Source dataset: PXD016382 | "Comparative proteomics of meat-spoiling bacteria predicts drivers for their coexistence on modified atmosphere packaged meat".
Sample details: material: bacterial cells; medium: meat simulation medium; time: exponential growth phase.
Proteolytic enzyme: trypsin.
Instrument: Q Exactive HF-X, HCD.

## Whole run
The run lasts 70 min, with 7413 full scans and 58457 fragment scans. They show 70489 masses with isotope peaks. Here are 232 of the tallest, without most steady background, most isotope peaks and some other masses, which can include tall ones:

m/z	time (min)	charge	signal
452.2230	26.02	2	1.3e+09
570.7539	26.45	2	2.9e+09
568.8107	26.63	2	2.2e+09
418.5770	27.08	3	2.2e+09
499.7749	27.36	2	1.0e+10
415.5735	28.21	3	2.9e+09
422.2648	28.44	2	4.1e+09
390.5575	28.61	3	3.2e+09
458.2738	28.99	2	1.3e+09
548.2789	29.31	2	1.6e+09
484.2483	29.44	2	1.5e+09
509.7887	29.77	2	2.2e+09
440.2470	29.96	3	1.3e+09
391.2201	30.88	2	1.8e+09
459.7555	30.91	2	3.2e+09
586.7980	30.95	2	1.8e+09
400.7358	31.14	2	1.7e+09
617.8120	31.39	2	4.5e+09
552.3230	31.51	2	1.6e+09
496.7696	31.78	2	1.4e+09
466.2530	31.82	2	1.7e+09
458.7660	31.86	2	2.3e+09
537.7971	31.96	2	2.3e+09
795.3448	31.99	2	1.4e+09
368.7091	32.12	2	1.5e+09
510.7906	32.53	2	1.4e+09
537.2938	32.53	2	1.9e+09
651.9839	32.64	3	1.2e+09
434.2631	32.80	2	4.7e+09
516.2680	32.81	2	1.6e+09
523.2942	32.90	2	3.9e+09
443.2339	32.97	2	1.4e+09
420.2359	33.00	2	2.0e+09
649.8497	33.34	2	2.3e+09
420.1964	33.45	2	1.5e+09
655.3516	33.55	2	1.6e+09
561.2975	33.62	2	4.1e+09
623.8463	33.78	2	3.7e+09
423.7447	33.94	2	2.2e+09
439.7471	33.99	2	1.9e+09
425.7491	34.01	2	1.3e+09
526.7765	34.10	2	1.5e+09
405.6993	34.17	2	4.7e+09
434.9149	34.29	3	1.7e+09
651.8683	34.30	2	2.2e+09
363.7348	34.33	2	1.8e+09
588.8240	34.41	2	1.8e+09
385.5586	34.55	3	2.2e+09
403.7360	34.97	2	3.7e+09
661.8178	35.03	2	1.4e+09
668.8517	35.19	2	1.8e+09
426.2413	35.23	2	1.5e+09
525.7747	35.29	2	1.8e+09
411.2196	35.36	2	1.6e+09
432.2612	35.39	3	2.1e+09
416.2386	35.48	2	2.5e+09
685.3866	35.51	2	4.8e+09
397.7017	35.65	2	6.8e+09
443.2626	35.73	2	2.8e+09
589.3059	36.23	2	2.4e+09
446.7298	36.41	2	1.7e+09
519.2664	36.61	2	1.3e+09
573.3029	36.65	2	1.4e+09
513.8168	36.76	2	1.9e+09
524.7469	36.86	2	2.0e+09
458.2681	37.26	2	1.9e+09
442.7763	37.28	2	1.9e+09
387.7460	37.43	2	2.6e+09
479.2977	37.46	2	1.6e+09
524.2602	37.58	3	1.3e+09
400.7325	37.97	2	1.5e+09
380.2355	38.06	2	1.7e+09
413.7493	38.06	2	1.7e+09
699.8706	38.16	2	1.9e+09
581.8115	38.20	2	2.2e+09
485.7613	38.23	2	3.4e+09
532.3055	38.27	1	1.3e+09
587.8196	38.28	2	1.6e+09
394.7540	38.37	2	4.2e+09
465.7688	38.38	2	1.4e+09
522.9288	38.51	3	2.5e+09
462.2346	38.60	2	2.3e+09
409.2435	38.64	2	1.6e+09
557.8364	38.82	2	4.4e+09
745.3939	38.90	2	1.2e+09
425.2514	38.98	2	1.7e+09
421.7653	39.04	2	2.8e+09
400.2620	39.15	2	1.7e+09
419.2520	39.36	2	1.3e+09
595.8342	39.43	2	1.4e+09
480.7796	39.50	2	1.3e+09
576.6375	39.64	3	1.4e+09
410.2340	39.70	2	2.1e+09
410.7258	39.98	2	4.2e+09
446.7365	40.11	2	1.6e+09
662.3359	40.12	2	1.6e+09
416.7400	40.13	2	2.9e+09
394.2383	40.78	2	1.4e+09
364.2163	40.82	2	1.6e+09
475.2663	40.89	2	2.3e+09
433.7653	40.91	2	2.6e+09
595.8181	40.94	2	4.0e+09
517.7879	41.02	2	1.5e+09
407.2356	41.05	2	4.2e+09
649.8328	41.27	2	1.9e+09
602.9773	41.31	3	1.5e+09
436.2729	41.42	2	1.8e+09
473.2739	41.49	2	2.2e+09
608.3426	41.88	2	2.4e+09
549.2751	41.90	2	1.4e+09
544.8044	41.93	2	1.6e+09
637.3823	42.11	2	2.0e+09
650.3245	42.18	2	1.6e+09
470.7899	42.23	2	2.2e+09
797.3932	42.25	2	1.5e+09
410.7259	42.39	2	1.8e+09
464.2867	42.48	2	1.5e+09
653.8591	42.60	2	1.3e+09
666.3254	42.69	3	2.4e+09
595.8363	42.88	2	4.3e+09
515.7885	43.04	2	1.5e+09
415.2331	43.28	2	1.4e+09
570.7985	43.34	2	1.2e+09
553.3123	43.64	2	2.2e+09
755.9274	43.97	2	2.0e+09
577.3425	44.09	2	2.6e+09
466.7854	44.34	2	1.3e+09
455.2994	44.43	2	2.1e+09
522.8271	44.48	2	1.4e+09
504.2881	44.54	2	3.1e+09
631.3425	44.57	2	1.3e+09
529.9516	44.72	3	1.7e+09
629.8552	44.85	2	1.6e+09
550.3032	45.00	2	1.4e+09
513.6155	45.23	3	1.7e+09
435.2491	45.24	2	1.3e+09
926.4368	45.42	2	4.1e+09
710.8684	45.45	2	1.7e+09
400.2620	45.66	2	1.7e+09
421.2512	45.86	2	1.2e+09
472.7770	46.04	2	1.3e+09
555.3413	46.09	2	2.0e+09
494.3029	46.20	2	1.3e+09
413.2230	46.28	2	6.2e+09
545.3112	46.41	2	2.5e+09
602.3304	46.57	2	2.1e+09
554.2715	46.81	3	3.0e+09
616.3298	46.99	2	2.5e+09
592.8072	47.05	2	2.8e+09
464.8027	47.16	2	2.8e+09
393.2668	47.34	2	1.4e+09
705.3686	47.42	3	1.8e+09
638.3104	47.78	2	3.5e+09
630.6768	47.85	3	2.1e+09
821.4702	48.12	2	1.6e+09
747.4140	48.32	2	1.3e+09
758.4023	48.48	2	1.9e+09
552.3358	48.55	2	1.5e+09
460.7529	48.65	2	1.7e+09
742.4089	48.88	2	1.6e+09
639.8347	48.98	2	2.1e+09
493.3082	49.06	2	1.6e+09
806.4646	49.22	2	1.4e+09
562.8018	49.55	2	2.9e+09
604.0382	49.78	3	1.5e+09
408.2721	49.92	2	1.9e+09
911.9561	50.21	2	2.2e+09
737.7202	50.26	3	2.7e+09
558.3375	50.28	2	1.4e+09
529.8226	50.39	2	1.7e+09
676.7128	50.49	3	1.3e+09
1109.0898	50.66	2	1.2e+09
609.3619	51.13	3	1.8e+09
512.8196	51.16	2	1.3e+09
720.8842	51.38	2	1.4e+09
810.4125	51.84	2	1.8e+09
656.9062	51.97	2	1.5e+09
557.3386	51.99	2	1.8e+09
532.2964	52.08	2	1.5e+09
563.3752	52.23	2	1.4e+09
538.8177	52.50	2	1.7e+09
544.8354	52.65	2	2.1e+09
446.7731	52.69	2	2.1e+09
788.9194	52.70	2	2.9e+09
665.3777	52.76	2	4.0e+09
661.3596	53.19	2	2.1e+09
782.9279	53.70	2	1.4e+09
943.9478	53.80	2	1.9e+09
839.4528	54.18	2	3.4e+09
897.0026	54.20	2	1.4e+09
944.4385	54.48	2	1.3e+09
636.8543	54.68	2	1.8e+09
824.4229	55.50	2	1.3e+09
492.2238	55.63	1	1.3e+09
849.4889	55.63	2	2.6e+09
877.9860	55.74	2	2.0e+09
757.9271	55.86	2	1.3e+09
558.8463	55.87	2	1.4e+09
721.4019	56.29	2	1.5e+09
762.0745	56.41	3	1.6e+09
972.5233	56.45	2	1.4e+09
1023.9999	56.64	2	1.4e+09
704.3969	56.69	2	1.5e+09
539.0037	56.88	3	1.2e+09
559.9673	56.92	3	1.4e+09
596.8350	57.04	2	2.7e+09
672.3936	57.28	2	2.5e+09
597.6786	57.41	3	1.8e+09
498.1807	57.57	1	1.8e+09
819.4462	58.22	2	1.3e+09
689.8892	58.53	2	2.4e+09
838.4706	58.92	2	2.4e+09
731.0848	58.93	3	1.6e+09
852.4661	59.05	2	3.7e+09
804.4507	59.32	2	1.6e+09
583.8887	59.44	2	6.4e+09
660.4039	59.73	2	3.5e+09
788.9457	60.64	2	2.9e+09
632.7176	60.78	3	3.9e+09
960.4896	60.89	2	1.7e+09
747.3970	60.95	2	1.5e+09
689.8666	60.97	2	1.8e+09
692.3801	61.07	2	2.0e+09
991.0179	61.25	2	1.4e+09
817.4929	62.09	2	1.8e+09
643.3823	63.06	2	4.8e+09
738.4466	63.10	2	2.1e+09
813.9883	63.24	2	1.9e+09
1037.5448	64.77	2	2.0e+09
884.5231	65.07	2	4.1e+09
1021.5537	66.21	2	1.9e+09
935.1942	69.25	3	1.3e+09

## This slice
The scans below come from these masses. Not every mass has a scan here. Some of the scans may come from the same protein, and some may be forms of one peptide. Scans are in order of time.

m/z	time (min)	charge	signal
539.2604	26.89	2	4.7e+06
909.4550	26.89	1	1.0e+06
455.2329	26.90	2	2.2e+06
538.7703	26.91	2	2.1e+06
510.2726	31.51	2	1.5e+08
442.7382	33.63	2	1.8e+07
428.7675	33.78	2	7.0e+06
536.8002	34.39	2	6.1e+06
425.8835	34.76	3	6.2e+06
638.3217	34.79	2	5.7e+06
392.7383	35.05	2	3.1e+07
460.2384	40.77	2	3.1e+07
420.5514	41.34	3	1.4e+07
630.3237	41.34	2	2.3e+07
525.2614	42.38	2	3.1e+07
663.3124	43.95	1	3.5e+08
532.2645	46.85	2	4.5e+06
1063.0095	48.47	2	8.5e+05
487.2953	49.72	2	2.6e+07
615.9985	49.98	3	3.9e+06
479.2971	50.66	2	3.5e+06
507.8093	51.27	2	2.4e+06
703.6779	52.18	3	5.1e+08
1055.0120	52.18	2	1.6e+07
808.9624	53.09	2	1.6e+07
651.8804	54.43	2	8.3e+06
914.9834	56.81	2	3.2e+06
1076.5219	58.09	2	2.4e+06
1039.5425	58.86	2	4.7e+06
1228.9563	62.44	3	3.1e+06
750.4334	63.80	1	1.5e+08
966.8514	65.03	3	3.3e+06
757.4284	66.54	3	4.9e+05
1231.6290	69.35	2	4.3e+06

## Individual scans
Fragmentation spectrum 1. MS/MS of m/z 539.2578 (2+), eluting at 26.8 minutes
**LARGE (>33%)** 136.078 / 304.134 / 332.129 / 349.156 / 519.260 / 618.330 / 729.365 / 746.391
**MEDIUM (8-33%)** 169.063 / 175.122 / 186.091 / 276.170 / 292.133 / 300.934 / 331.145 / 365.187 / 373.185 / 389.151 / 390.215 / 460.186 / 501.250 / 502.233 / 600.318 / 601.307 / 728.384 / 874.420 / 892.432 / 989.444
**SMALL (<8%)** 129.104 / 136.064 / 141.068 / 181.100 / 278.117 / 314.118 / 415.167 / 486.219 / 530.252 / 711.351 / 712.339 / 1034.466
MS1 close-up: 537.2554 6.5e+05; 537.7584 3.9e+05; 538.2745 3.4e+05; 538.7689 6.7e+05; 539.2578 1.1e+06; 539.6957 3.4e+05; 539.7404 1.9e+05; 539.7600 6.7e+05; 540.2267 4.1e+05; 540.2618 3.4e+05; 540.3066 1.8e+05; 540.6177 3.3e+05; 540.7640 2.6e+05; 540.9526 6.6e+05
Shortlist:
1. ANYQ[Ammonia-loss]VENTR (confidence 75%)
Source protein: DNA-directed RNA polymerase subunit alpha (rpoA, A0A1D2KUK9), if the peptide is right
Marked peaks: {"y1+": 175.122, "y2+": 276.170, "y3+": 390.215, "y4+": 519.260, "y5+": 618.330, "y6+": 729.365, "y6++": 365.187, "y7+": 892.432, "b2+": 186.091, "b3+": 349.156, "b4+": 460.186, "y3-NH3+": 373.185, "y4-H2O+": 501.250, "y4-NH3+": 502.233, "y5-H2O+": 600.318, "y5-NH3+": 601.307, "y6-H2O+": 711.351, "y6-NH3+": 712.339, "y7-H2O+": 874.420, "y8-NH3+": 989.444, "b2-NH3+": 169.063, "b3-H2O+": 331.145, "b3-NH3+": 332.129, "precursor-H2O++": 530.252, "internal NY": 278.117, "internal NYQ[Ammonia-loss]": 389.151, "imm Y": 136.078}

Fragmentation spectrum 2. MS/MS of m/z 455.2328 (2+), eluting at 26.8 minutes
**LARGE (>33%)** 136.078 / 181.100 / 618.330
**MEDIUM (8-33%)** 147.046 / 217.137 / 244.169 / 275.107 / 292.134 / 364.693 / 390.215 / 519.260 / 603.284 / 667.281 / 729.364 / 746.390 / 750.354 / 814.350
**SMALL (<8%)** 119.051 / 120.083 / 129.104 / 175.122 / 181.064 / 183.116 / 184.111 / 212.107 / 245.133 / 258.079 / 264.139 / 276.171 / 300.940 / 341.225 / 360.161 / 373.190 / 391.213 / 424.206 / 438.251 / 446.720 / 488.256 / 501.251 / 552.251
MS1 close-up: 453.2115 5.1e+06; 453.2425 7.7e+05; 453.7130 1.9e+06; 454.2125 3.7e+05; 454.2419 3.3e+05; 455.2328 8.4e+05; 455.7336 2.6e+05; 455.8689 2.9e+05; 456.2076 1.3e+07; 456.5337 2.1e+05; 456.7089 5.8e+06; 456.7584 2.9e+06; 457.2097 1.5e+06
Shortlist:
1. YQVENTR (confidence 99%)
Source protein: DNA-directed RNA polymerase subunit alpha (rpoA, A0A1D2KUK9)
Marked peaks: {"y1+": 175.122, "y2+": 276.171, "y3+": 390.215, "y4+": 519.260, "y5+": 618.330, "y6+": 746.390, "b2+": 292.134, "y4-H2O+": 501.251, "y6-NH3+": 729.364, "y6-H2O++": 364.693, "b2-NH3+": 275.107, "b3-H2O+": 373.190, "a2+": 264.139, "precursor-NH3++": 446.720, "imm Y": 136.078}

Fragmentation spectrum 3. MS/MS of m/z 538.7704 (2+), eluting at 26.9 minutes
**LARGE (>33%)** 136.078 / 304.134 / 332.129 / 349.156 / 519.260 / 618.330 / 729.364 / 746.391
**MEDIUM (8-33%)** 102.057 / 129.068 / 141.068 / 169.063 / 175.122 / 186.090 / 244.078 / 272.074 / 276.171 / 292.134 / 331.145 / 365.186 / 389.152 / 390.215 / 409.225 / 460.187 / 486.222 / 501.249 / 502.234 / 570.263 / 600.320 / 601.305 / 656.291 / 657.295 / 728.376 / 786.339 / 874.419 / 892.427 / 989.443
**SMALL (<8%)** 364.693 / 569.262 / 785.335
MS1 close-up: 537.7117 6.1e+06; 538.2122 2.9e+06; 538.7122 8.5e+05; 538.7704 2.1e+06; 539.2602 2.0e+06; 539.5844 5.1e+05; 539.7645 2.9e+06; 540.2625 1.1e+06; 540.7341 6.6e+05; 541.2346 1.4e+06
Shortlist: unidentified

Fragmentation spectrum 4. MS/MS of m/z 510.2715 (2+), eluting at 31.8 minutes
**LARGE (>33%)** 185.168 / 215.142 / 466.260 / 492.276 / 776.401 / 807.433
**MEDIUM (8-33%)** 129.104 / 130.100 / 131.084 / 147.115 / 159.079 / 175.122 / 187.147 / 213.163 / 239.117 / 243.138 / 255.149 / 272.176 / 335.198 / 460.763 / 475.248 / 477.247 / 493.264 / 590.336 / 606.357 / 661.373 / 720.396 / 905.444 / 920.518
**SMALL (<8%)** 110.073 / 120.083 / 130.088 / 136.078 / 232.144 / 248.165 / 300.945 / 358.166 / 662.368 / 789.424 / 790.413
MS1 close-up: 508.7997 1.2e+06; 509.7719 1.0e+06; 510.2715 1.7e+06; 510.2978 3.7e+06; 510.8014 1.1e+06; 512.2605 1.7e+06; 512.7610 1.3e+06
Shortlist:
1. IEDALNSTR isolated at M+1 (confidence 90%)
Source protein: Chaperonin GroEL (groL, A0A1D2LTB7)
Marked peaks: {"y1+": 175.122, "y4+": 477.247, "y5+": 590.336, "y6+": 661.373, "y7+": 776.401, "y8+": 905.444, "b2+": 243.138, "b3+": 358.166, "a2+": 215.142}
Likely also present: VLSNGTLSTK (2+), giving y1+ 147.115, b2+ 213.163, y2+ 248.165, y3+ 335.198, y6+ 606.357, y7+ 720.396, y8+ 807.433, y9+ 920.518

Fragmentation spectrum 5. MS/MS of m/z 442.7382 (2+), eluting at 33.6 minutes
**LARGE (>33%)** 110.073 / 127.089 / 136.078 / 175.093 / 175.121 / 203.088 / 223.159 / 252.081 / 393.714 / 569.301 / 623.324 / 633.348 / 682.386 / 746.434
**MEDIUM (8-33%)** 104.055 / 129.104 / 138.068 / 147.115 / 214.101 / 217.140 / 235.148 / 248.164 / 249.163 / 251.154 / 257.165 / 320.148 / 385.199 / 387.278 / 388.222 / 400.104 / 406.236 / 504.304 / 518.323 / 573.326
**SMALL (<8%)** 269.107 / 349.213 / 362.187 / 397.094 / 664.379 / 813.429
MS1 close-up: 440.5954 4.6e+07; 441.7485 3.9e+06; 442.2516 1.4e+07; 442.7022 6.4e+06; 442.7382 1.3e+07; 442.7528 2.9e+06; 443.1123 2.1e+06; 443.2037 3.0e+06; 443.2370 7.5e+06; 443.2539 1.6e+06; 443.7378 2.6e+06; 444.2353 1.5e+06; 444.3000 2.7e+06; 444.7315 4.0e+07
Shortlist:
1. AMLYGTTK (confidence 99%)
Source protein: Segregation and condensation protein B (scpB, A0A1D2KAI4)
Marked peaks: {"y1+": 147.115, "y2+": 248.164, "y3+": 349.213, "y4+": 406.236, "y5+": 569.301, "y6+": 682.386, "y7+": 813.429, "b2+": 203.088, "y1-H2O+": 129.104, "y4-H2O+": 388.222, "y6-H2O+": 664.379, "a2+": 175.093, "imm M": 104.055, "imm Y": 136.078}

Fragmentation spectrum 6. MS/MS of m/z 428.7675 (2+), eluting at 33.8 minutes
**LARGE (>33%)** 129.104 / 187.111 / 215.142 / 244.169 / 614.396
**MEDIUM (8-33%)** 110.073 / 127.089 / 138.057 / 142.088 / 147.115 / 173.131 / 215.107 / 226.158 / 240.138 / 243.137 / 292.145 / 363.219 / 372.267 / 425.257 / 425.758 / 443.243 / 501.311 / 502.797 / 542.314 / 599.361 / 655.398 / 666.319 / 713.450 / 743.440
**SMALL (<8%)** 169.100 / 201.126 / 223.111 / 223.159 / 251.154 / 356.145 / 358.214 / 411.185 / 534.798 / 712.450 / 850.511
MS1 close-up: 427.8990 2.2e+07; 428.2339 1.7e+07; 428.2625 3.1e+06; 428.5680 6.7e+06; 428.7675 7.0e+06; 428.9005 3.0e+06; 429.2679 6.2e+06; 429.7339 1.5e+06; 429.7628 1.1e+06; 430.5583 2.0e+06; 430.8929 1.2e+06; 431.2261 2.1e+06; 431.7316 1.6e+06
Shortlist:
1. IEIEKPK (confidence 99%)
Source protein: DNA-directed RNA polymerase subunit alpha (rpoA, A0A1D2KUK9)
Marked peaks: {"y1+": 147.115, "y2+": 244.169, "y3+": 372.267, "y4+": 501.311, "y5+": 614.396, "y6+": 743.440, "b2+": 243.137, "y1-H2O+": 129.104, "y2-H2O+": 226.158, "y6-H2O++": 363.219, "a2+": 215.142}

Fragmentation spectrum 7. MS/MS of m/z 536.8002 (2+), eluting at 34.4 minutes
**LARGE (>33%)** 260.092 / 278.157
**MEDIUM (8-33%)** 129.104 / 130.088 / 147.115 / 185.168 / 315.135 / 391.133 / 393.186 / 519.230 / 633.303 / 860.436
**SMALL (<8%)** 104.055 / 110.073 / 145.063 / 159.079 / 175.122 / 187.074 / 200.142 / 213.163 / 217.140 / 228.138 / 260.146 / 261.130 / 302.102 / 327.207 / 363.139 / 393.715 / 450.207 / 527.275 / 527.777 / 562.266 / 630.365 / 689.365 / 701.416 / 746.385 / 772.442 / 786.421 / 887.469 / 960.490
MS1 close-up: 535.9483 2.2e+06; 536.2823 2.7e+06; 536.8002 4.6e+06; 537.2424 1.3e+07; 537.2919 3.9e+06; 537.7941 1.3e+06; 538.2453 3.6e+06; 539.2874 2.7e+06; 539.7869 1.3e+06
Shortlist:
1. IVNLAGGEGSR (confidence 85%)
Source protein: Glutamate 5-kinase (proB, A0A1D2KX62)
Marked peaks: {"y1+": 175.122, "y6+": 562.266, "y7+": 633.303, "y8+": 746.385, "y9+": 860.436, "b2+": 213.163, "b3+": 327.207, "a2+": 185.168}

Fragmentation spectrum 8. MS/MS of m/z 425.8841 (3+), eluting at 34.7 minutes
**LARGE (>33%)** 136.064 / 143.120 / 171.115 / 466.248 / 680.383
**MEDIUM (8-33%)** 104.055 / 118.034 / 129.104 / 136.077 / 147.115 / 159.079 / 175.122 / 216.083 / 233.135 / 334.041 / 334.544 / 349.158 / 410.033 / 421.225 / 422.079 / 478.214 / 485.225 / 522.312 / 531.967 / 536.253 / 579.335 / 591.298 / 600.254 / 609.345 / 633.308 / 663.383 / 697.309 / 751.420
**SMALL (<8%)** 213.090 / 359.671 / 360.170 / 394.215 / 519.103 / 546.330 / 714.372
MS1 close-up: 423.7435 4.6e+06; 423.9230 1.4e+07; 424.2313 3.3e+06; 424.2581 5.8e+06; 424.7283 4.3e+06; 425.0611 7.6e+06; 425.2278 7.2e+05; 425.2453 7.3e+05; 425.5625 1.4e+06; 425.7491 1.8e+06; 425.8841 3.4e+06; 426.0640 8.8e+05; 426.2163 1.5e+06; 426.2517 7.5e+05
Shortlist:
1. RPPDLPDYM[Oxidation]R (confidence 99%)
Source protein: Deglycase general stress protecting enzyme (pfpI, A0A1D2L6T8)
Marked peaks: {"y1+": 175.122, "y3+": 485.225, "y4+": 600.254, "y5+": 697.309, "y5++": 349.158, "b4+": 466.248, "b5+": 579.335, "y3-CH4SO+": 421.225, "y4-CH4SO+": 536.253, "y5-CH4SO+": 633.308, "imm M": 104.055, "imm Y": 136.077}
Likely also present: VAASYALR (2+), giving b2+ 171.115, y4+ 522.312, y5+ 609.345, y6+ 680.383, y7+ 751.420

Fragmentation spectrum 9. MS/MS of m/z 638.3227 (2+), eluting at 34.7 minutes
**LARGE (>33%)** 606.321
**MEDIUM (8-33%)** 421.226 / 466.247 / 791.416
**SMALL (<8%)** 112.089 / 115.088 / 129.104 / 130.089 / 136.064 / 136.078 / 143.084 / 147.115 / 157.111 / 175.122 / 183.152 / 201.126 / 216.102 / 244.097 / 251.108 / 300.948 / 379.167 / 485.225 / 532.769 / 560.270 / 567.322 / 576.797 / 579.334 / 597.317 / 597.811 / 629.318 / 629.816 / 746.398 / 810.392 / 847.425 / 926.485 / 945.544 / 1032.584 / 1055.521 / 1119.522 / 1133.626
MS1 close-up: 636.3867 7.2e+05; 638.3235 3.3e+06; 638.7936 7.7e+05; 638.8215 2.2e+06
The same neutral mass as scan 8, at another charge and at about the same time. Shared peaks include that scan's b4+, b5+, y1+ and y3+.
Shortlist:
1. RPPDLPDYM[Oxidation]R (confidence 99%)
Source protein: Deglycase general stress protecting enzyme (pfpI, A0A1D2L6T8)
Marked peaks: {"y1+": 175.122, "y3+": 485.225, "y6+": 810.392, "y9+": 1119.522, "y9++": 560.270, "b4+": 466.247, "b5+": 579.334, "b7+": 791.416, "y1-H2O+": 157.111, "y3-CH4SO+": 421.226, "y6-CH4SO+": 746.398, "precursor-CH4SO++": 606.321, "precursor-H2O++": 629.318, "imm R-NH3": 112.089, "imm Y": 136.078, "precursor-H2O++ 13C": 629.816}

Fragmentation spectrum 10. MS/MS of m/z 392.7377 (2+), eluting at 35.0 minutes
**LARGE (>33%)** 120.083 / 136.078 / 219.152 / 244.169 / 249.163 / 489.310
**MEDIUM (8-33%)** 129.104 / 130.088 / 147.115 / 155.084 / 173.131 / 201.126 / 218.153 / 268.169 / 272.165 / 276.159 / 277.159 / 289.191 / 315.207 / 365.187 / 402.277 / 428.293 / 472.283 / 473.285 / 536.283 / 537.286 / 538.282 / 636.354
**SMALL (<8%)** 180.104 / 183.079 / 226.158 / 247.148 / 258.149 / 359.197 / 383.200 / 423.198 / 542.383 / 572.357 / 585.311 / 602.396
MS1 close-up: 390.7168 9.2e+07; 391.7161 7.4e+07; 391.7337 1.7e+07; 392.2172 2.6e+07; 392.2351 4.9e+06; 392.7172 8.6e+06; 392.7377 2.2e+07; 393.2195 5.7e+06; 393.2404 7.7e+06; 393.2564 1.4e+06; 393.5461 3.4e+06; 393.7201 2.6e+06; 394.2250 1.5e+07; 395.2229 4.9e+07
Shortlist:
1. [Glu->pyro-Glu]-EAISLAAK (confidence 75%)
Source protein: DNA-directed RNA polymerase subunit alpha (rpoA, A0A1D2KUK9), if the peptide is right
Marked peaks: {"y1+": 147.115, "y2+": 218.153, "y3+": 289.191, "y4+": 402.277, "y5+": 489.310, "y6+": 602.396, "b2+": 183.079, "b4+": 383.200, "y1-H2O+": 129.104, "y1-NH3+": 130.088, "y2-NH3+": 201.126, "y3-NH3+": 272.165, "y5-NH3+": 472.283, "b4-H2O+": 365.187, "a2+": 155.084, "a3+": 268.169}

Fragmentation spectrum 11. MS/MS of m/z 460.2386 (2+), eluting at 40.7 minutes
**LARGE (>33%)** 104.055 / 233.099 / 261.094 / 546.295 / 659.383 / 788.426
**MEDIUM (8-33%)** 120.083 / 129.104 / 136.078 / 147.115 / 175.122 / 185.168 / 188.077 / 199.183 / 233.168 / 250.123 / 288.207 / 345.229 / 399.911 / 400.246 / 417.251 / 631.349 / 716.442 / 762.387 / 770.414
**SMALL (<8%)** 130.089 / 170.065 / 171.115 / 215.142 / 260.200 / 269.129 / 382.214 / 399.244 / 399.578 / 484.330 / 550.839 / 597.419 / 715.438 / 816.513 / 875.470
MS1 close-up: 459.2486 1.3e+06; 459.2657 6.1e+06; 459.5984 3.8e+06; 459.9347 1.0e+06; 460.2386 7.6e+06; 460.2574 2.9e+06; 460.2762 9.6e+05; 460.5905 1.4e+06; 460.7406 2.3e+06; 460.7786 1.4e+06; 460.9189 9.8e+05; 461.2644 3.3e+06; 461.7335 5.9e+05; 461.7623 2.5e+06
Shortlist:
1. MEIEEIR (confidence 99%)
Source protein: Segregation and condensation protein B (scpB, A0A1D2KAI4)
Marked peaks: {"y1+": 175.122, "y2+": 288.207, "y3+": 417.251, "y4+": 546.295, "y5+": 659.383, "y6+": 788.426, "b2+": 261.094, "y3-H2O+": 399.244, "y6-H2O+": 770.414, "a2+": 233.099, "imm M": 104.055}

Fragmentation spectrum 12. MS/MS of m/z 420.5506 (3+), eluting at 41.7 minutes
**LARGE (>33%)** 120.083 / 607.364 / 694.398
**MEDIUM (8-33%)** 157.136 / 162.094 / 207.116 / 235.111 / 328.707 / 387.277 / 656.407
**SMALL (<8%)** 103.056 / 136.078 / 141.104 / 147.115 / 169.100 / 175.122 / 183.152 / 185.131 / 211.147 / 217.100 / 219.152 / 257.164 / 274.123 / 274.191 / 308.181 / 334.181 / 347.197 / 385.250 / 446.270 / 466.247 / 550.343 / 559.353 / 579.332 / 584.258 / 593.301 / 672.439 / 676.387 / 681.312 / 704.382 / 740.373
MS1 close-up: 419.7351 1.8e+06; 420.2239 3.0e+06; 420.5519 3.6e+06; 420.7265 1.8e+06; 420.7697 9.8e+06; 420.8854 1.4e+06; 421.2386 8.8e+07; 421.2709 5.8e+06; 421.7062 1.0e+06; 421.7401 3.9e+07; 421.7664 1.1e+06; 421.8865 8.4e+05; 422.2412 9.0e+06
Compared with scan 8, this peptide measures about 16.00 Da lighter. Recurring here: that scan's b4+, b5+ and y1+. Moved by the same mass: that scan's y4+ to 584.258, y5+ to 681.312.
Shortlist:
1. RPPDLPDYMR (confidence 90%)
Source protein: Deglycase general stress protecting enzyme (pfpI, A0A1D2L6T8)
Marked peaks: {"y1+": 175.122, "y4+": 584.258, "y5+": 681.312, "b4+": 466.247, "b5+": 579.332, "b6+": 676.387, "imm Y": 136.078}
Likely also present: C[Carbamidomethyl]EKFSGYLVR (3+), giving y2+ 274.191, y3+ 387.277, y4+ 550.343, y5+ 607.364, y6+ 694.398

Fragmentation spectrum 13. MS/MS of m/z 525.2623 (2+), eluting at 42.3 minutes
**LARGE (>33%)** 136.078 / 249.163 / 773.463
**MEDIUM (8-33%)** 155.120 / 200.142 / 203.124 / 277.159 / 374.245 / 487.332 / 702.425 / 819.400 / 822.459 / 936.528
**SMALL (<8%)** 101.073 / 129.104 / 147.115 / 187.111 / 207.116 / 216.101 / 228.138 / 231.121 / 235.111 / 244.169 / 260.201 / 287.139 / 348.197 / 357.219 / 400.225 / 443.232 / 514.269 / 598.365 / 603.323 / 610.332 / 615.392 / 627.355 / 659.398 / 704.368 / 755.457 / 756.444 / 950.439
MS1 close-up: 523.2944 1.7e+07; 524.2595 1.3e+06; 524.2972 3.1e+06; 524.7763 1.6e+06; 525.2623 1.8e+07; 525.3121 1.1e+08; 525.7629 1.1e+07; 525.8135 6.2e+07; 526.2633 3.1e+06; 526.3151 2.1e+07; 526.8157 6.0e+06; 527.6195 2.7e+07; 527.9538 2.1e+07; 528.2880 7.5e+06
Shortlist:
1. VMDTPDFPK (confidence 90%)
Source protein: NAD(P)-dependent oxidoreductase (BTBSAS_10138, A0A1D2LC33)
Marked peaks: {"y1+": 147.115, "y2+": 244.169, "y5+": 603.323, "y6+": 704.368, "y7+": 819.400, "y8+": 950.439, "b2+": 231.121, "y1-H2O+": 129.104, "a2+": 203.124}
Likely also present: LYASQLNIK (2+), giving y2+ 260.201, b2+ 277.159, b3+ 348.197, y3+ 374.245, y4+ 487.332, y5+ 615.392, y6+ 702.425, y7+ 773.463, y8+ 936.528

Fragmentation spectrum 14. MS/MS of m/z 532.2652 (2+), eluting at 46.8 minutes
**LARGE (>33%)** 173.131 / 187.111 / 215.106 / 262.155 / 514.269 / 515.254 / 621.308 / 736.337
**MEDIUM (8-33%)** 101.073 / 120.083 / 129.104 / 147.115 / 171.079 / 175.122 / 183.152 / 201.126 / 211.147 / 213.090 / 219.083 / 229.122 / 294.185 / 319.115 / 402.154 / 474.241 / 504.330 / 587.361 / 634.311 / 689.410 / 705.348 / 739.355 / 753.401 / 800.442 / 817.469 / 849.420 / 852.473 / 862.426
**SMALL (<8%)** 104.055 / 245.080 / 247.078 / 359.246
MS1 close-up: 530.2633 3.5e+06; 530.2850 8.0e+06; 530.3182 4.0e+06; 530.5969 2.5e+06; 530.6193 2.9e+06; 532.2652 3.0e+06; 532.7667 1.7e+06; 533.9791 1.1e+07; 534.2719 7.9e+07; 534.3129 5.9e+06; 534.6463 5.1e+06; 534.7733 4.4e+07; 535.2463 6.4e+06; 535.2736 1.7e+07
Shortlist:
1. DVIDFPDSR (confidence 99%)
Source protein: Glutamate 5-kinase (proB, A0A1D2KX62)
Marked peaks: {"y1+": 175.122, "y2+": 262.155, "y4+": 474.241, "y5+": 621.308, "y6+": 736.337, "y7+": 849.420, "b2+": 215.106, "a2+": 187.111, "imm F": 120.083}

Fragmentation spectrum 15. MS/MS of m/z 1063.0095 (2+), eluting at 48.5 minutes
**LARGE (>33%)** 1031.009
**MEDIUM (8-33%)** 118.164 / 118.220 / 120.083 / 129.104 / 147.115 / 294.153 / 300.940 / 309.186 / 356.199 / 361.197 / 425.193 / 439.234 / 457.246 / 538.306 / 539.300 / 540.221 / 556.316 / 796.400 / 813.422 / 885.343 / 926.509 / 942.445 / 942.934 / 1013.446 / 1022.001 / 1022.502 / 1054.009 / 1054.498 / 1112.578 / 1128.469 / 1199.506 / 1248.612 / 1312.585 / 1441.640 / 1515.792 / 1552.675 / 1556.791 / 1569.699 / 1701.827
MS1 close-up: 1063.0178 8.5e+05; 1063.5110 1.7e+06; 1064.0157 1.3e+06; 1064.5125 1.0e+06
Shortlist:
1. AGINTVQELADKSEEDMM[Oxidation]K (confidence 90%)
2. AGINTVQELADKSEEDM[Oxidation]MK (confidence 5%)
The fragments leave the site open.
Source protein: DNA-directed RNA polymerase subunit alpha (rpoA, A0A1D2KUK9)
Marked peaks under the best match: {"y1+": 147.115, "y2+": 294.153, "y3+": 425.193, "y4+": 540.221, "y7+": 885.343, "y8+": 1013.446, "y9+": 1128.469, "y10+": 1199.506, "y11+": 1312.585, "y12+": 1441.640, "y13+": 1569.699, "y16++": 942.445, "b4+": 356.199, "b5+": 457.246, "b6+": 556.316, "b8+": 813.422, "b9+": 926.509, "b11+": 1112.578, "y1-H2O+": 129.104, "y3-CH4SO+": 361.197, "y13-NH3+": 1552.675, "b5-H2O+": 439.234, "b6-H2O+": 538.306, "b8-NH3+": 796.400, "precursor-CH4SO++": 1031.009, "precursor-H2O++": 1054.009, "precursor-NH3++": 1054.498}

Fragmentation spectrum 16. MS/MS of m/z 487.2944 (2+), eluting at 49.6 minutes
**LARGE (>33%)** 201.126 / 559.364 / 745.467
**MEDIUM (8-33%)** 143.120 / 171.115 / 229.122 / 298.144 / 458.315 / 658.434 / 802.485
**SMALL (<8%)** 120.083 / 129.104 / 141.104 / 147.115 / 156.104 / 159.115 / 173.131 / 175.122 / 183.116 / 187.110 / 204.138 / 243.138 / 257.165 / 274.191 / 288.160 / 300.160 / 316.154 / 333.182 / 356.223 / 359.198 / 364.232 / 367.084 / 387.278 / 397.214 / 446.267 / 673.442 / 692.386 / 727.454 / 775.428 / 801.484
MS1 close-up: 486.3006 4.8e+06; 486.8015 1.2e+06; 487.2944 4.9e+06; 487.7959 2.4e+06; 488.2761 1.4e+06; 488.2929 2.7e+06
Shortlist:
1. DISVTAIVR (confidence 99%)
Source protein: NAD(P)-dependent oxidoreductase (BTBSAS_10138, A0A1D2LC33)
Marked peaks: {"y1+": 175.122, "y2+": 274.191, "y3+": 387.278, "y4+": 458.315, "y5+": 559.364, "y6+": 658.434, "y7+": 745.467, "b2+": 229.122, "b3+": 316.154, "y2-NH3+": 257.165, "y7-H2O+": 727.454, "y7-H2O++": 364.232, "b3-H2O+": 298.144, "b4-H2O+": 397.214, "a2+": 201.126, "a3+": 288.160, "internal SV-CO": 159.115, "internal SV": 187.110, "internal SVTA": 359.198}
Likely also present: AVELLLEGK (2+), giving y1+ 147.115, b2+ 171.115, y2+ 204.138, b3+ 300.160, y3+ 333.182, y4+ 446.267, y7+ 801.484

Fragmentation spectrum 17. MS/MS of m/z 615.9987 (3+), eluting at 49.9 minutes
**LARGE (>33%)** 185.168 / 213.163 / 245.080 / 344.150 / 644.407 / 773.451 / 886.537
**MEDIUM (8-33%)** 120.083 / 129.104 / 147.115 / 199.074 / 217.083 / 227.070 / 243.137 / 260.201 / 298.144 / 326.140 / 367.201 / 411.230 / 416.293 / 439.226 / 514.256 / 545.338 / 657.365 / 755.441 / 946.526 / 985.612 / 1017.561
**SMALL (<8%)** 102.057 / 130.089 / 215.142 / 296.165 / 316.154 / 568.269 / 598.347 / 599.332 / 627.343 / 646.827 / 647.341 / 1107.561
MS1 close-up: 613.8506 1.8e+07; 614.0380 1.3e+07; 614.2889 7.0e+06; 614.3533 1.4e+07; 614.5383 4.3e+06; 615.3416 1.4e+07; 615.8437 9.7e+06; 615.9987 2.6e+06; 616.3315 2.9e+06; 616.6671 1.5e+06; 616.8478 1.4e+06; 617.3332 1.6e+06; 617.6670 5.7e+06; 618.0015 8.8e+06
Shortlist:
1. QAIAAVGQSELMHIYSK (confidence 90%)
Source protein: Glutamate 5-kinase (proB, A0A1D2KX62)
Marked peaks: {"y1+": 147.115, "y5+": 647.341, "y9+": 1107.561, "y11++": 646.827, "y1-NH3+": 130.089, "b3-NH3+": 296.165, "b4-NH3+": 367.201}

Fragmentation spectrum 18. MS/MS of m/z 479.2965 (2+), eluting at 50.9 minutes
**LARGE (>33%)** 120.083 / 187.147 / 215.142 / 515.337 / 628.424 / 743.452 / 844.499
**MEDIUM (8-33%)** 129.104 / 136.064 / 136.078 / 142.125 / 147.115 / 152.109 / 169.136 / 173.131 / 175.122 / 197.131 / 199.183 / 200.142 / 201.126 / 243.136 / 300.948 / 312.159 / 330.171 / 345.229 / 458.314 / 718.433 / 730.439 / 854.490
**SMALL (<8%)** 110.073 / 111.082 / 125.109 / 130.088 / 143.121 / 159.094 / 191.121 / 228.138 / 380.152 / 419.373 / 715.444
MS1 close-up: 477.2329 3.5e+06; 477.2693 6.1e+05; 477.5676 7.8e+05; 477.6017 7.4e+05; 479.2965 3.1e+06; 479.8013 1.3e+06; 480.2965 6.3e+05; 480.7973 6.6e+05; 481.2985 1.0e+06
Shortlist:
1. LTDLGLGLR (confidence 99%)
Source protein: DNA-directed RNA polymerase subunit alpha (rpoA, A0A1D2KUK9)
Marked peaks: {"y1+": 175.122, "y3+": 345.229, "y4+": 458.314, "y5+": 515.337, "y6+": 628.424, "y7+": 743.452, "y8+": 844.499, "b2+": 215.142, "b3+": 330.171, "b2-H2O+": 197.131, "b3-H2O+": 312.159, "a2+": 187.147, "internal GLG": 228.138}

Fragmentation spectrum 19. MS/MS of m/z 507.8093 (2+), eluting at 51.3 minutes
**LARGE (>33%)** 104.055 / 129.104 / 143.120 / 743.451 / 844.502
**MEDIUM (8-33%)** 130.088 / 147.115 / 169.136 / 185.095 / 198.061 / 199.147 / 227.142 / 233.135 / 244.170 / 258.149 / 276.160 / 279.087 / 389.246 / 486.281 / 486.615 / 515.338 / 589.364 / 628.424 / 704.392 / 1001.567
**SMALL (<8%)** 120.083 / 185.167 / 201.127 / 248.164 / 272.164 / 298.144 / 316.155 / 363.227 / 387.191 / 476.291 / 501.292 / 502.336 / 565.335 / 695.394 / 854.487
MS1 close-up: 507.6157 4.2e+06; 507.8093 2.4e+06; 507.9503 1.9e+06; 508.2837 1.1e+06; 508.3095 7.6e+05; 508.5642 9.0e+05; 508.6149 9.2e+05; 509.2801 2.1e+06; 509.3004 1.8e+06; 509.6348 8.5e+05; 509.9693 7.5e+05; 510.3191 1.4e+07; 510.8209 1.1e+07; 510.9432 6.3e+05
Against scan 18, this peptide measures about 57.03 Da heavier. The peaks in common include that scan's y5+, y6+, y7+ and y8+. Shifted by that mass: that scan's b2+ to 272.164, b3+ to 387.191.
Shortlist:
1. [Carbamidomethyl]-LTDLGLGLR (confidence 85%)
Source protein: DNA-directed RNA polymerase subunit alpha (rpoA, A0A1D2KUK9)
Marked peaks: {"y5+": 515.338, "y6+": 628.424, "y7+": 743.451, "y8+": 844.502, "b2+": 272.164, "b3+": 387.191, "y7-H2O++": 363.227, "a1+": 143.120, "a2+": 244.170}

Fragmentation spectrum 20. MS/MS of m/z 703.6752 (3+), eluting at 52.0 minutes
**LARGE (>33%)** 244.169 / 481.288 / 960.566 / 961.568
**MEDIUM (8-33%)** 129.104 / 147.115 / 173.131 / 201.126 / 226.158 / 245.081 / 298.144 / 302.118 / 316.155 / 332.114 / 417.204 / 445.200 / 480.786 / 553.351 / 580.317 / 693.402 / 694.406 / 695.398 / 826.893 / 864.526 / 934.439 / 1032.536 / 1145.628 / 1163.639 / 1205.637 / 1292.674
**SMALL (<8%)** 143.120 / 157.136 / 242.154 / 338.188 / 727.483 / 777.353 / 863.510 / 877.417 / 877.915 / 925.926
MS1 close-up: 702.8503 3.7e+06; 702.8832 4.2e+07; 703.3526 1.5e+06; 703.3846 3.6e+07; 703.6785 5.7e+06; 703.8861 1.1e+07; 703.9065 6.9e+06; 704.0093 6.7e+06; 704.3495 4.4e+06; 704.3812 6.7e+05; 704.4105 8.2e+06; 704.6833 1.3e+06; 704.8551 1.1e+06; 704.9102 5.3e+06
Shortlist:
1. AGINTVQELADKSEEDMMK (confidence 90%)
Source protein: DNA-directed RNA polymerase subunit alpha (rpoA, A0A1D2KUK9)
Marked peaks: {"y1+": 147.115, "y13++": 777.353, "y14++": 826.893, "y15++": 877.417, "y16++": 934.439, "b3+": 242.154, "y1-H2O+": 129.104, "y16-NH3++": 925.926, "b4-H2O+": 338.188, "y15++ 13C": 877.915}
Likely also present: LSDEPGIIEIYR (2+), giving b2+ 201.126, b3+ 316.155, b4+ 445.200, y4+ 580.317, y5+ 693.402, y7+ 863.510, y8+ 960.566

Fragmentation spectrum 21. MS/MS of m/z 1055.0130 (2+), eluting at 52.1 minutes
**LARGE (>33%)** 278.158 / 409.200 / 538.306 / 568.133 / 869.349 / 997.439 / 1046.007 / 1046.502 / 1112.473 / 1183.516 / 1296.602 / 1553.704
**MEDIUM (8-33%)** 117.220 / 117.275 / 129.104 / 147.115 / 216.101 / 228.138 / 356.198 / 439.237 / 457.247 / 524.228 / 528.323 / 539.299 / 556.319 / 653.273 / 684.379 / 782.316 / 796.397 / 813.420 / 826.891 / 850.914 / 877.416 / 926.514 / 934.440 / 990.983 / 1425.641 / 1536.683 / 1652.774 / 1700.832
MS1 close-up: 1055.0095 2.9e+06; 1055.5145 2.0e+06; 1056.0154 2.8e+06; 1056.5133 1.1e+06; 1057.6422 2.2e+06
Same neutral mass as scan 20, in a different charge state and at about the same time. Recurring here: that scan's y1+, y14++, y15++ and y16++.
Shortlist:
1. AGINTVQELADKSEEDMMK (confidence 99%)
Source protein: DNA-directed RNA polymerase subunit alpha (rpoA, A0A1D2KUK9)
Marked peaks: {"y1+": 147.115, "y2+": 278.158, "y3+": 409.200, "y4+": 524.228, "y5+": 653.273, "y6+": 782.316, "y7+": 869.349, "y8+": 997.439, "y9+": 1112.473, "y10+": 1183.516, "y11+": 1296.602, "y12+": 1425.641, "y13+": 1553.704, "y14+": 1652.774, "y14++": 826.891, "y15++": 877.416, "y16++": 934.440, "y17++": 990.983, "b4+": 356.198, "b5+": 457.247, "b6+": 556.319, "b7+": 684.379, "b8+": 813.420, "b9+": 926.514, "b16+": 1700.832, "b16++": 850.914, "y1-H2O+": 129.104, "y13-NH3+": 1536.683, "b5-H2O+": 439.237, "b6-H2O+": 538.306, "b8-NH3+": 796.397, "a6+": 528.323, "precursor-H2O++": 1046.007, "precursor-NH3++": 1046.502, "internal NT": 216.101, "internal IN": 228.138}

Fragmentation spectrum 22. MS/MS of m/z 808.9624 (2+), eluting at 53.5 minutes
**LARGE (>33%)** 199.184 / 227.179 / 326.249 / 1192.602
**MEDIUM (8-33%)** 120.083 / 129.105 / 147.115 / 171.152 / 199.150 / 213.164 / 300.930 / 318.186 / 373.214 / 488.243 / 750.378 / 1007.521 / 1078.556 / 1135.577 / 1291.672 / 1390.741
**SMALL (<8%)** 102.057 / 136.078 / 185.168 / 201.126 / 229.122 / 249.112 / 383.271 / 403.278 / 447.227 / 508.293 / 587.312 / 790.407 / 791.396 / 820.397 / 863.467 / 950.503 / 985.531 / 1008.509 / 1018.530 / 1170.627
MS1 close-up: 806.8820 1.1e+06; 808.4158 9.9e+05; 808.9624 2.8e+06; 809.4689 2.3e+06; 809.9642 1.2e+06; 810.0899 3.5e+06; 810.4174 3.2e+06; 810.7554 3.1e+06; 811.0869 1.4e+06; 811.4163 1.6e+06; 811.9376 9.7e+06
Shortlist:
1. LIVVGGAGSLYVDPEK (confidence 99%)
Source protein: NAD(P)-dependent oxidoreductase (BTBSAS_10138, A0A1D2LC33)
Marked peaks: {"y1+": 147.115, "y3+": 373.214, "y4+": 488.243, "y5+": 587.312, "y6+": 750.378, "y7+": 863.467, "y8+": 950.503, "y9+": 1007.521, "y10+": 1078.556, "y11+": 1135.577, "y12+": 1192.602, "y13+": 1291.672, "y14+": 1390.741, "b2+": 227.179, "b3+": 326.249, "y1-H2O+": 129.105, "a2+": 199.184, "internal IV-CO": 185.168, "internal SL": 201.126, "internal IV": 213.164, "imm E": 102.057, "imm Y": 136.078}

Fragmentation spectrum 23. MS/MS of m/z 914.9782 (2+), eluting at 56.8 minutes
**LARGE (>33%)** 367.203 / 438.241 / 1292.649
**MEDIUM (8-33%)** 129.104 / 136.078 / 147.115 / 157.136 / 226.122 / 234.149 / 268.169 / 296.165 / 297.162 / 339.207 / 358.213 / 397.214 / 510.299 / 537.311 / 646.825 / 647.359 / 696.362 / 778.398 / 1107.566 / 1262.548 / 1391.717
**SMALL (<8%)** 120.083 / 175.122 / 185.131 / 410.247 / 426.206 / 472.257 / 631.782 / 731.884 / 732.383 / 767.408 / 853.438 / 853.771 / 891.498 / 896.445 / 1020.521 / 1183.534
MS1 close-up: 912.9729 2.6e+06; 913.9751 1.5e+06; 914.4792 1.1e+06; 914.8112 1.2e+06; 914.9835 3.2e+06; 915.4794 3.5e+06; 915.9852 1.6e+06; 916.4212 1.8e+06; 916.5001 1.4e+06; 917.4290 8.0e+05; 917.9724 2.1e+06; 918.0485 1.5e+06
Relative to scan 17, the neutral mass is about 17.03 Da lighter. Shared peaks include that scan's y1+, y9+ and y11++.
Shortlist:
1. [Gln->pyro-Glu]-QAIAAVGQSELMHIYSK (confidence 99%)
Source protein: Glutamate 5-kinase (proB, A0A1D2KX62)
Marked peaks: {"y1+": 147.115, "y2+": 234.149, "y3+": 397.214, "y4+": 510.299, "y5+": 647.359, "y6+": 778.398, "y9+": 1107.566, "y11+": 1292.649, "y11++": 646.825, "y12+": 1391.717, "y12++": 696.362, "y13++": 731.884, "y14++": 767.408, "b3+": 296.165, "b4+": 367.203, "b5+": 438.241, "b6+": 537.311, "y1-H2O+": 129.104, "a3+": 268.169, "a4+": 339.207, "a5+": 410.247, "internal AI-CO": 157.136, "internal AI": 185.131, "imm Y": 136.078, "y13++ 13C": 732.383}

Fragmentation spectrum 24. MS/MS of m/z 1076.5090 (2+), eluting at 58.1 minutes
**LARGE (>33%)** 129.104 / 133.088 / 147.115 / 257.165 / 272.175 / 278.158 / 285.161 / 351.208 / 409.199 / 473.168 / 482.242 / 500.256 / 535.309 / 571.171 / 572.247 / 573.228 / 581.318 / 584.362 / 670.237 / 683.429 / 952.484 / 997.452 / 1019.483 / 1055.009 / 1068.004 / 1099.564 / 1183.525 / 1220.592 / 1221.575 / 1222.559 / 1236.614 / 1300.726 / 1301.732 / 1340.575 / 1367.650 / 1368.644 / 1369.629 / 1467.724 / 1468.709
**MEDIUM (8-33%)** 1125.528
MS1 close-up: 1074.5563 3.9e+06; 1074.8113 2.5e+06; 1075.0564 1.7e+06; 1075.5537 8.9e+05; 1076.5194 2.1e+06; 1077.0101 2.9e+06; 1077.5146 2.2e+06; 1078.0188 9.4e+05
Shortlist:
1. [Carbamyl]-AGINTVQELADKSEEDMMK (confidence 40%)
Source protein: DNA-directed RNA polymerase subunit alpha (rpoA, A0A1D2KUK9), if the peptide is right
Marked peaks: {"y1+": 147.115, "y2+": 278.158, "y3+": 409.199, "y8+": 997.452, "y10+": 1183.525, "y18++": 1019.483, "b3+": 285.161, "b5+": 500.256, "y1-H2O+": 129.104, "b5-H2O+": 482.242, "b6-H2O+": 581.318, "b9-NH3+": 952.484, "a3+": 257.165, "precursor-NH3++": 1068.004}

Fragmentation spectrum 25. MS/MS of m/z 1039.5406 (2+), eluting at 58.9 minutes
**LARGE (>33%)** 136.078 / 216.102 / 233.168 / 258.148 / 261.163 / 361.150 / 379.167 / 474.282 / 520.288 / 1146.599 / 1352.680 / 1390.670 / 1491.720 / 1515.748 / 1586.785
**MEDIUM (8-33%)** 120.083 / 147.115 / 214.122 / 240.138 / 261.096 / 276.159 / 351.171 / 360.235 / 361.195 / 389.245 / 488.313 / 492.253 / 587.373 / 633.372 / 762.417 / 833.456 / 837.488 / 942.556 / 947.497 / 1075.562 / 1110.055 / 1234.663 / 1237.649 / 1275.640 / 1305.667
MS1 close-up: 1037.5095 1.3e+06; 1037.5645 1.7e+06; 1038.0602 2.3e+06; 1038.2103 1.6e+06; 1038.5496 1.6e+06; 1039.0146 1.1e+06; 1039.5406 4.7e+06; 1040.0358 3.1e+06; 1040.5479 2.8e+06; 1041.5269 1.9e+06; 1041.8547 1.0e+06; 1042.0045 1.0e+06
Shortlist:
1. IFVNLTDEAQNAEIMIEK (confidence 99%)
Source protein: DNA-directed RNA polymerase subunit alpha (rpoA, A0A1D2KUK9)
Marked peaks: {"y1+": 147.115, "y2+": 276.159, "y3+": 389.245, "y4+": 520.288, "y5+": 633.372, "y6+": 762.417, "y7+": 833.456, "y8+": 947.497, "y9+": 1075.562, "y10+": 1146.599, "y11+": 1275.640, "y12+": 1390.670, "y13+": 1491.720, "b2+": 261.163, "b3+": 360.235, "b4+": 474.282, "y2-H2O+": 258.148, "y14-H2O+": 1586.785, "a2+": 233.168, "internal VN": 214.122, "internal FVN": 361.195, "imm F": 120.083}

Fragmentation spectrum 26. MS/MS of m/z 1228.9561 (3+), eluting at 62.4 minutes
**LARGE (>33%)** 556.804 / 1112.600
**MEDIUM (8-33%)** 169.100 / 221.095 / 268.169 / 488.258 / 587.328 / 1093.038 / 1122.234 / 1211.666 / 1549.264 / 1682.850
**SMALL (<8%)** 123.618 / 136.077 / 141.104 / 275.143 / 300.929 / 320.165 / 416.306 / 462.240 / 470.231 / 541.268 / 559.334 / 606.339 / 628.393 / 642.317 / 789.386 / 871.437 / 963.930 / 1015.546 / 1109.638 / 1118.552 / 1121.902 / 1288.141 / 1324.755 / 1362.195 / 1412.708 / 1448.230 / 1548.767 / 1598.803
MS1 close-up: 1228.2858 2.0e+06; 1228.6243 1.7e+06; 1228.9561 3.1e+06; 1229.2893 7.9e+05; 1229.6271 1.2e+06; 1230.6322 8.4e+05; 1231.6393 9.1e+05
Shortlist:
1. YGVPAVSDATFSEIN[Deamidated]TEDYDALLVPGGWSPDKLR isolated at M+1 (confidence 90%)
Source protein: Deglycase general stress protecting enzyme (pfpI, A0A1D2L6T8)
Marked peaks: {"y3+": 416.306, "y5+": 628.393, "y9+": 1015.546, "y10+": 1112.600, "y10++": 556.804, "y11+": 1211.666, "y11++": 606.339, "y12+": 1324.755, "y24++": 1362.195, "y25++": 1412.708, "y26++": 1448.230, "y28++": 1549.264, "y29++": 1598.803, "y31++": 1682.850, "y31+++": 1122.234, "b2+": 221.095, "b3+": 320.165, "b5+": 488.258, "b6+": 587.328, "b8+": 789.386, "a6+": 559.334, "internal PA-CO": 141.104, "internal PA": 169.100, "internal VPA": 268.169, "internal PAVSD": 470.231, "internal PAVSDA": 541.268, "imm Y": 136.077}

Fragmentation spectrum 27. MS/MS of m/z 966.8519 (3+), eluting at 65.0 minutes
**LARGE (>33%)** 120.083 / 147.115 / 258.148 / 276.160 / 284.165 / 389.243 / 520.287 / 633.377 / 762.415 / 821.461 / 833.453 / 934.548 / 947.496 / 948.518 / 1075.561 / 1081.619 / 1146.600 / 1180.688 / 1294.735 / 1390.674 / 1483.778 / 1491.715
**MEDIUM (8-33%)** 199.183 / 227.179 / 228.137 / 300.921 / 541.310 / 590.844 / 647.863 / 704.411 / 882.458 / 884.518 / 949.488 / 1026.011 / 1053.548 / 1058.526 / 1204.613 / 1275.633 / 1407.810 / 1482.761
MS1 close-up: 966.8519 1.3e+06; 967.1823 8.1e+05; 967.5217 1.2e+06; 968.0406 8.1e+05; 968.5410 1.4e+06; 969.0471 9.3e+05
Compared with scan 25, this peptide measures about 820.47 Da heavier. Recurring here: that scan's y6+, y7+, y8+, y9+, y10+, y11+, y12+ and y13+. Moved by the same mass: scan 25's b2+ to 1081.619 (b9+ here), b3+ to 1180.688 (b10+ here), b4+ to 1294.735 (b11+ here).
Shortlist:
1. ILTEHLNIFVNLTDEAQNAEIMIEK (confidence 99%)
Source protein: DNA-directed RNA polymerase subunit alpha (rpoA, A0A1D2KUK9)
Marked peaks: {"y1+": 147.115, "y2+": 276.160, "y3+": 389.243, "y4+": 520.287, "y5+": 633.377, "y6+": 762.415, "y7+": 833.453, "y8+": 947.496, "y9+": 1075.561, "y10+": 1146.600, "y11+": 1275.633, "y12+": 1390.674, "y13+": 1491.715, "b2+": 227.179, "b7+": 821.461, "b8+": 934.548, "b9+": 1081.619, "b9++": 541.310, "b10+": 1180.688, "b10++": 590.844, "b11+": 1294.735, "b11++": 647.863, "b12+": 1407.810, "b12++": 704.411, "y2-H2O+": 258.148, "y9-NH3+": 1058.526, "a2+": 199.183, "internal LN": 228.137, "imm F": 120.083}

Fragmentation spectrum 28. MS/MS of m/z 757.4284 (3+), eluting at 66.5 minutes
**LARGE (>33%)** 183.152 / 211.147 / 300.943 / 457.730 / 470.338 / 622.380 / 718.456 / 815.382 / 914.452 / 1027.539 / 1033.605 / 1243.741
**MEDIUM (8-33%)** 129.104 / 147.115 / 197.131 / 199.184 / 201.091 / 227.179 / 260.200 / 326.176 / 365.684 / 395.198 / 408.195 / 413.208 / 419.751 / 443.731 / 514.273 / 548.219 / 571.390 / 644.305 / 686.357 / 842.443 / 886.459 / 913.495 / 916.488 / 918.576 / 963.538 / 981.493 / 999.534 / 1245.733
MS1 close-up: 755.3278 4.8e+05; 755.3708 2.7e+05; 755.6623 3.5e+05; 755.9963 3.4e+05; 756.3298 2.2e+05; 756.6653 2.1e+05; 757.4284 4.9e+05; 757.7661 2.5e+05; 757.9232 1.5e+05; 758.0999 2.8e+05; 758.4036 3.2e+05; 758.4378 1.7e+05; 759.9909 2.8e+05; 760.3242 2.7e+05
Shortlist:
1. REDM[Oxidation]PIGVLPIDSIFTPILK (confidence 90%)
Source protein: DNA-directed RNA polymerase subunit alpha (rpoA, A0A1D2KUK9)
Marked peaks: {"y1+": 147.115, "y2+": 260.200, "y4+": 470.338, "y5+": 571.390, "y6+": 718.456, "y8+": 918.576, "y9+": 1033.605, "y11+": 1243.741, "y11++": 622.380, "b4+": 548.219, "b7+": 815.382, "b7++": 408.195, "b8+": 914.452, "b8++": 457.730, "b9+": 1027.539, "b9++": 514.273, "y1-H2O+": 129.104, "b9-CH4SO+": 963.538, "a8+": 886.459, "internal PI-CO": 183.152, "internal IL-CO": 199.184, "internal PI": 211.147, "internal IL": 227.179, "internal PID": 326.176, "internal PIDS": 413.208}

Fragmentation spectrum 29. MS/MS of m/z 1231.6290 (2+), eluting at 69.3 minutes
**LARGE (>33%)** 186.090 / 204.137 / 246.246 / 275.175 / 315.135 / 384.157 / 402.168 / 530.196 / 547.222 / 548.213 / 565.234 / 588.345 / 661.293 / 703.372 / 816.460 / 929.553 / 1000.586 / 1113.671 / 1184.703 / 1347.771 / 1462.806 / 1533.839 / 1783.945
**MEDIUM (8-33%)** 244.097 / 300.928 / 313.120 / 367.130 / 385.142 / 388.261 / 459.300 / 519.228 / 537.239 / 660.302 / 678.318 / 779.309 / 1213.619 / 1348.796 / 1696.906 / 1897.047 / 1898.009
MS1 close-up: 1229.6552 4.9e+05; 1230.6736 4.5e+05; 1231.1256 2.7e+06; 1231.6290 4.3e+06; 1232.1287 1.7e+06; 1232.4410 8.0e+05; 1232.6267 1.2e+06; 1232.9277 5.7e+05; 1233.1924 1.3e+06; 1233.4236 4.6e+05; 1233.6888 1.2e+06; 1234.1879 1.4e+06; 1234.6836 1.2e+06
Shortlist:
1. ANESYISYADYAIAIIDEALAGK isolated at M+1 (confidence 99%)
Source protein: NAD(P)-dependent oxidoreductase (BTBSAS_10138, A0A1D2LC33)
Marked peaks: {"y2+": 204.137, "y3+": 275.175, "y4+": 388.261, "y5+": 459.300, "y6+": 588.345, "y7+": 703.372, "y8+": 816.460, "y9+": 929.553, "y10+": 1000.586, "y11+": 1113.671, "y12+": 1184.703, "y13+": 1347.771, "y14+": 1462.806, "y15+": 1533.839, "y16+": 1696.906, "y17+": 1783.945, "b2+": 186.090, "b3+": 315.135, "b4+": 402.168, "b5+": 565.234, "b6+": 678.318, "b4-H2O+": 384.157, "b4-NH3+": 385.142, "b5-H2O+": 547.222, "b5-NH3+": 548.213, "b6-H2O+": 660.302, "b6-NH3+": 661.293, "a5+": 537.239, "internal NE": 244.097}

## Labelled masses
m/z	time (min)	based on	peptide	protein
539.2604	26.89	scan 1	ANYQ[Ammonia-loss]VENTR (uncertain)	rpoA, if the peptide is right
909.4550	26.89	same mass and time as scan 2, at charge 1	YQVENTR	rpoA
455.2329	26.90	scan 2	YQVENTR	rpoA
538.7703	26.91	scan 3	not assigned	-
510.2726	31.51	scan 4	IEDALNSTR isolated at M+1	groL
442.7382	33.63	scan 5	AMLYGTTK	scpB
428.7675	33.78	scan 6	IEIEKPK	rpoA
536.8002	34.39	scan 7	IVNLAGGEGSR	proB
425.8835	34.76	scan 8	RPPDLPDYM[Oxidation]R	pfpI
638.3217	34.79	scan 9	RPPDLPDYM[Oxidation]R	pfpI
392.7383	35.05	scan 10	[Glu->pyro-Glu]-EAISLAAK (uncertain)	rpoA, if the peptide is right
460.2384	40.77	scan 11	MEIEEIR	scpB
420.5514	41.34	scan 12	RPPDLPDYMR	pfpI
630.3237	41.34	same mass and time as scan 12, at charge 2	RPPDLPDYMR	pfpI
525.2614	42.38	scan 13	VMDTPDFPK	NAD(P)-dependent oxidoreductase (A0A1D2LC33)
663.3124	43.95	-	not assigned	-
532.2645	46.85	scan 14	DVIDFPDSR	proB
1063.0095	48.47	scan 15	AGINTVQELADKSEEDMM[Oxidation]K (site uncertain)	rpoA
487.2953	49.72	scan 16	DISVTAIVR	NAD(P)-dependent oxidoreductase (A0A1D2LC33)
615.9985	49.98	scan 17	QAIAAVGQSELMHIYSK	proB
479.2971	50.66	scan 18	LTDLGLGLR	rpoA
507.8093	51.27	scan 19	[Carbamidomethyl]-LTDLGLGLR	rpoA
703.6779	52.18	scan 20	AGINTVQELADKSEEDMMK	rpoA
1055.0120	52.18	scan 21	AGINTVQELADKSEEDMMK	rpoA
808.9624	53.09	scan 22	LIVVGGAGSLYVDPEK	NAD(P)-dependent oxidoreductase (A0A1D2LC33)
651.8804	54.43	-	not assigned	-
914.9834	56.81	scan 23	[Gln->pyro-Glu]-QAIAAVGQSELMHIYSK	proB
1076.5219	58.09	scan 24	[Carbamyl]-AGINTVQELADKSEEDMMK (only a guess)	rpoA, if the peptide is right
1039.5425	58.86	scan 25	IFVNLTDEAQNAEIMIEK	rpoA
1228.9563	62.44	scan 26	YGVPAVSDATFSEIN[Deamidated]TEDYDALLVPGGWSPDKLR isolated at M+1	pfpI
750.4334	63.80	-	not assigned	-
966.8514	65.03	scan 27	ILTEHLNIFVNLTDEAQNAEIMIEK	rpoA
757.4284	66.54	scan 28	REDM[Oxidation]PIGVLPIDSIFTPILK	rpoA
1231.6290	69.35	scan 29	ANESYISYADYAIAIIDEALAGK isolated at M+1	NAD(P)-dependent oxidoreductase (A0A1D2LC33)

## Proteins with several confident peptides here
- Scans 2, 6, 15, 18, 19, 20, 21, 25, 27 and 28: 7 peptides of DNA-directed RNA polymerase subunit alpha (rpoA, A0A1D2KUK9). These scans cover residues 2-8, 156-175, 178-184, 216-240, 269-287 and 303-311 of its 314 residues. Scans 1, 10 and 24 may belong here too.
- Scans 5 and 11: 2 peptides of Segregation and condensation protein B (scpB, A0A1D2KAI4). These scans cover residues 110-116 and 145-152 of its 208 residues.
- Scans 7, 14, 17 and 23: 3 peptides of Glutamate 5-kinase (proB, A0A1D2KX62). These scans cover residues 77-93, 110-118 and 206-216 of its 266 residues.
- Scans 8, 9, 12 and 26: 2 peptides of Deglycase general stress protecting enzyme (pfpI, A0A1D2L6T8). These scans cover residues 50-83 and 156-165 of its 173 residues.
- Scans 13, 16, 22 and 29: 4 peptides of NAD(P)-dependent oxidoreductase (BTBSAS_10138, A0A1D2LC33). These scans cover residues 24-32, 94-109, 113-121 and 175-197 of its 210 residues.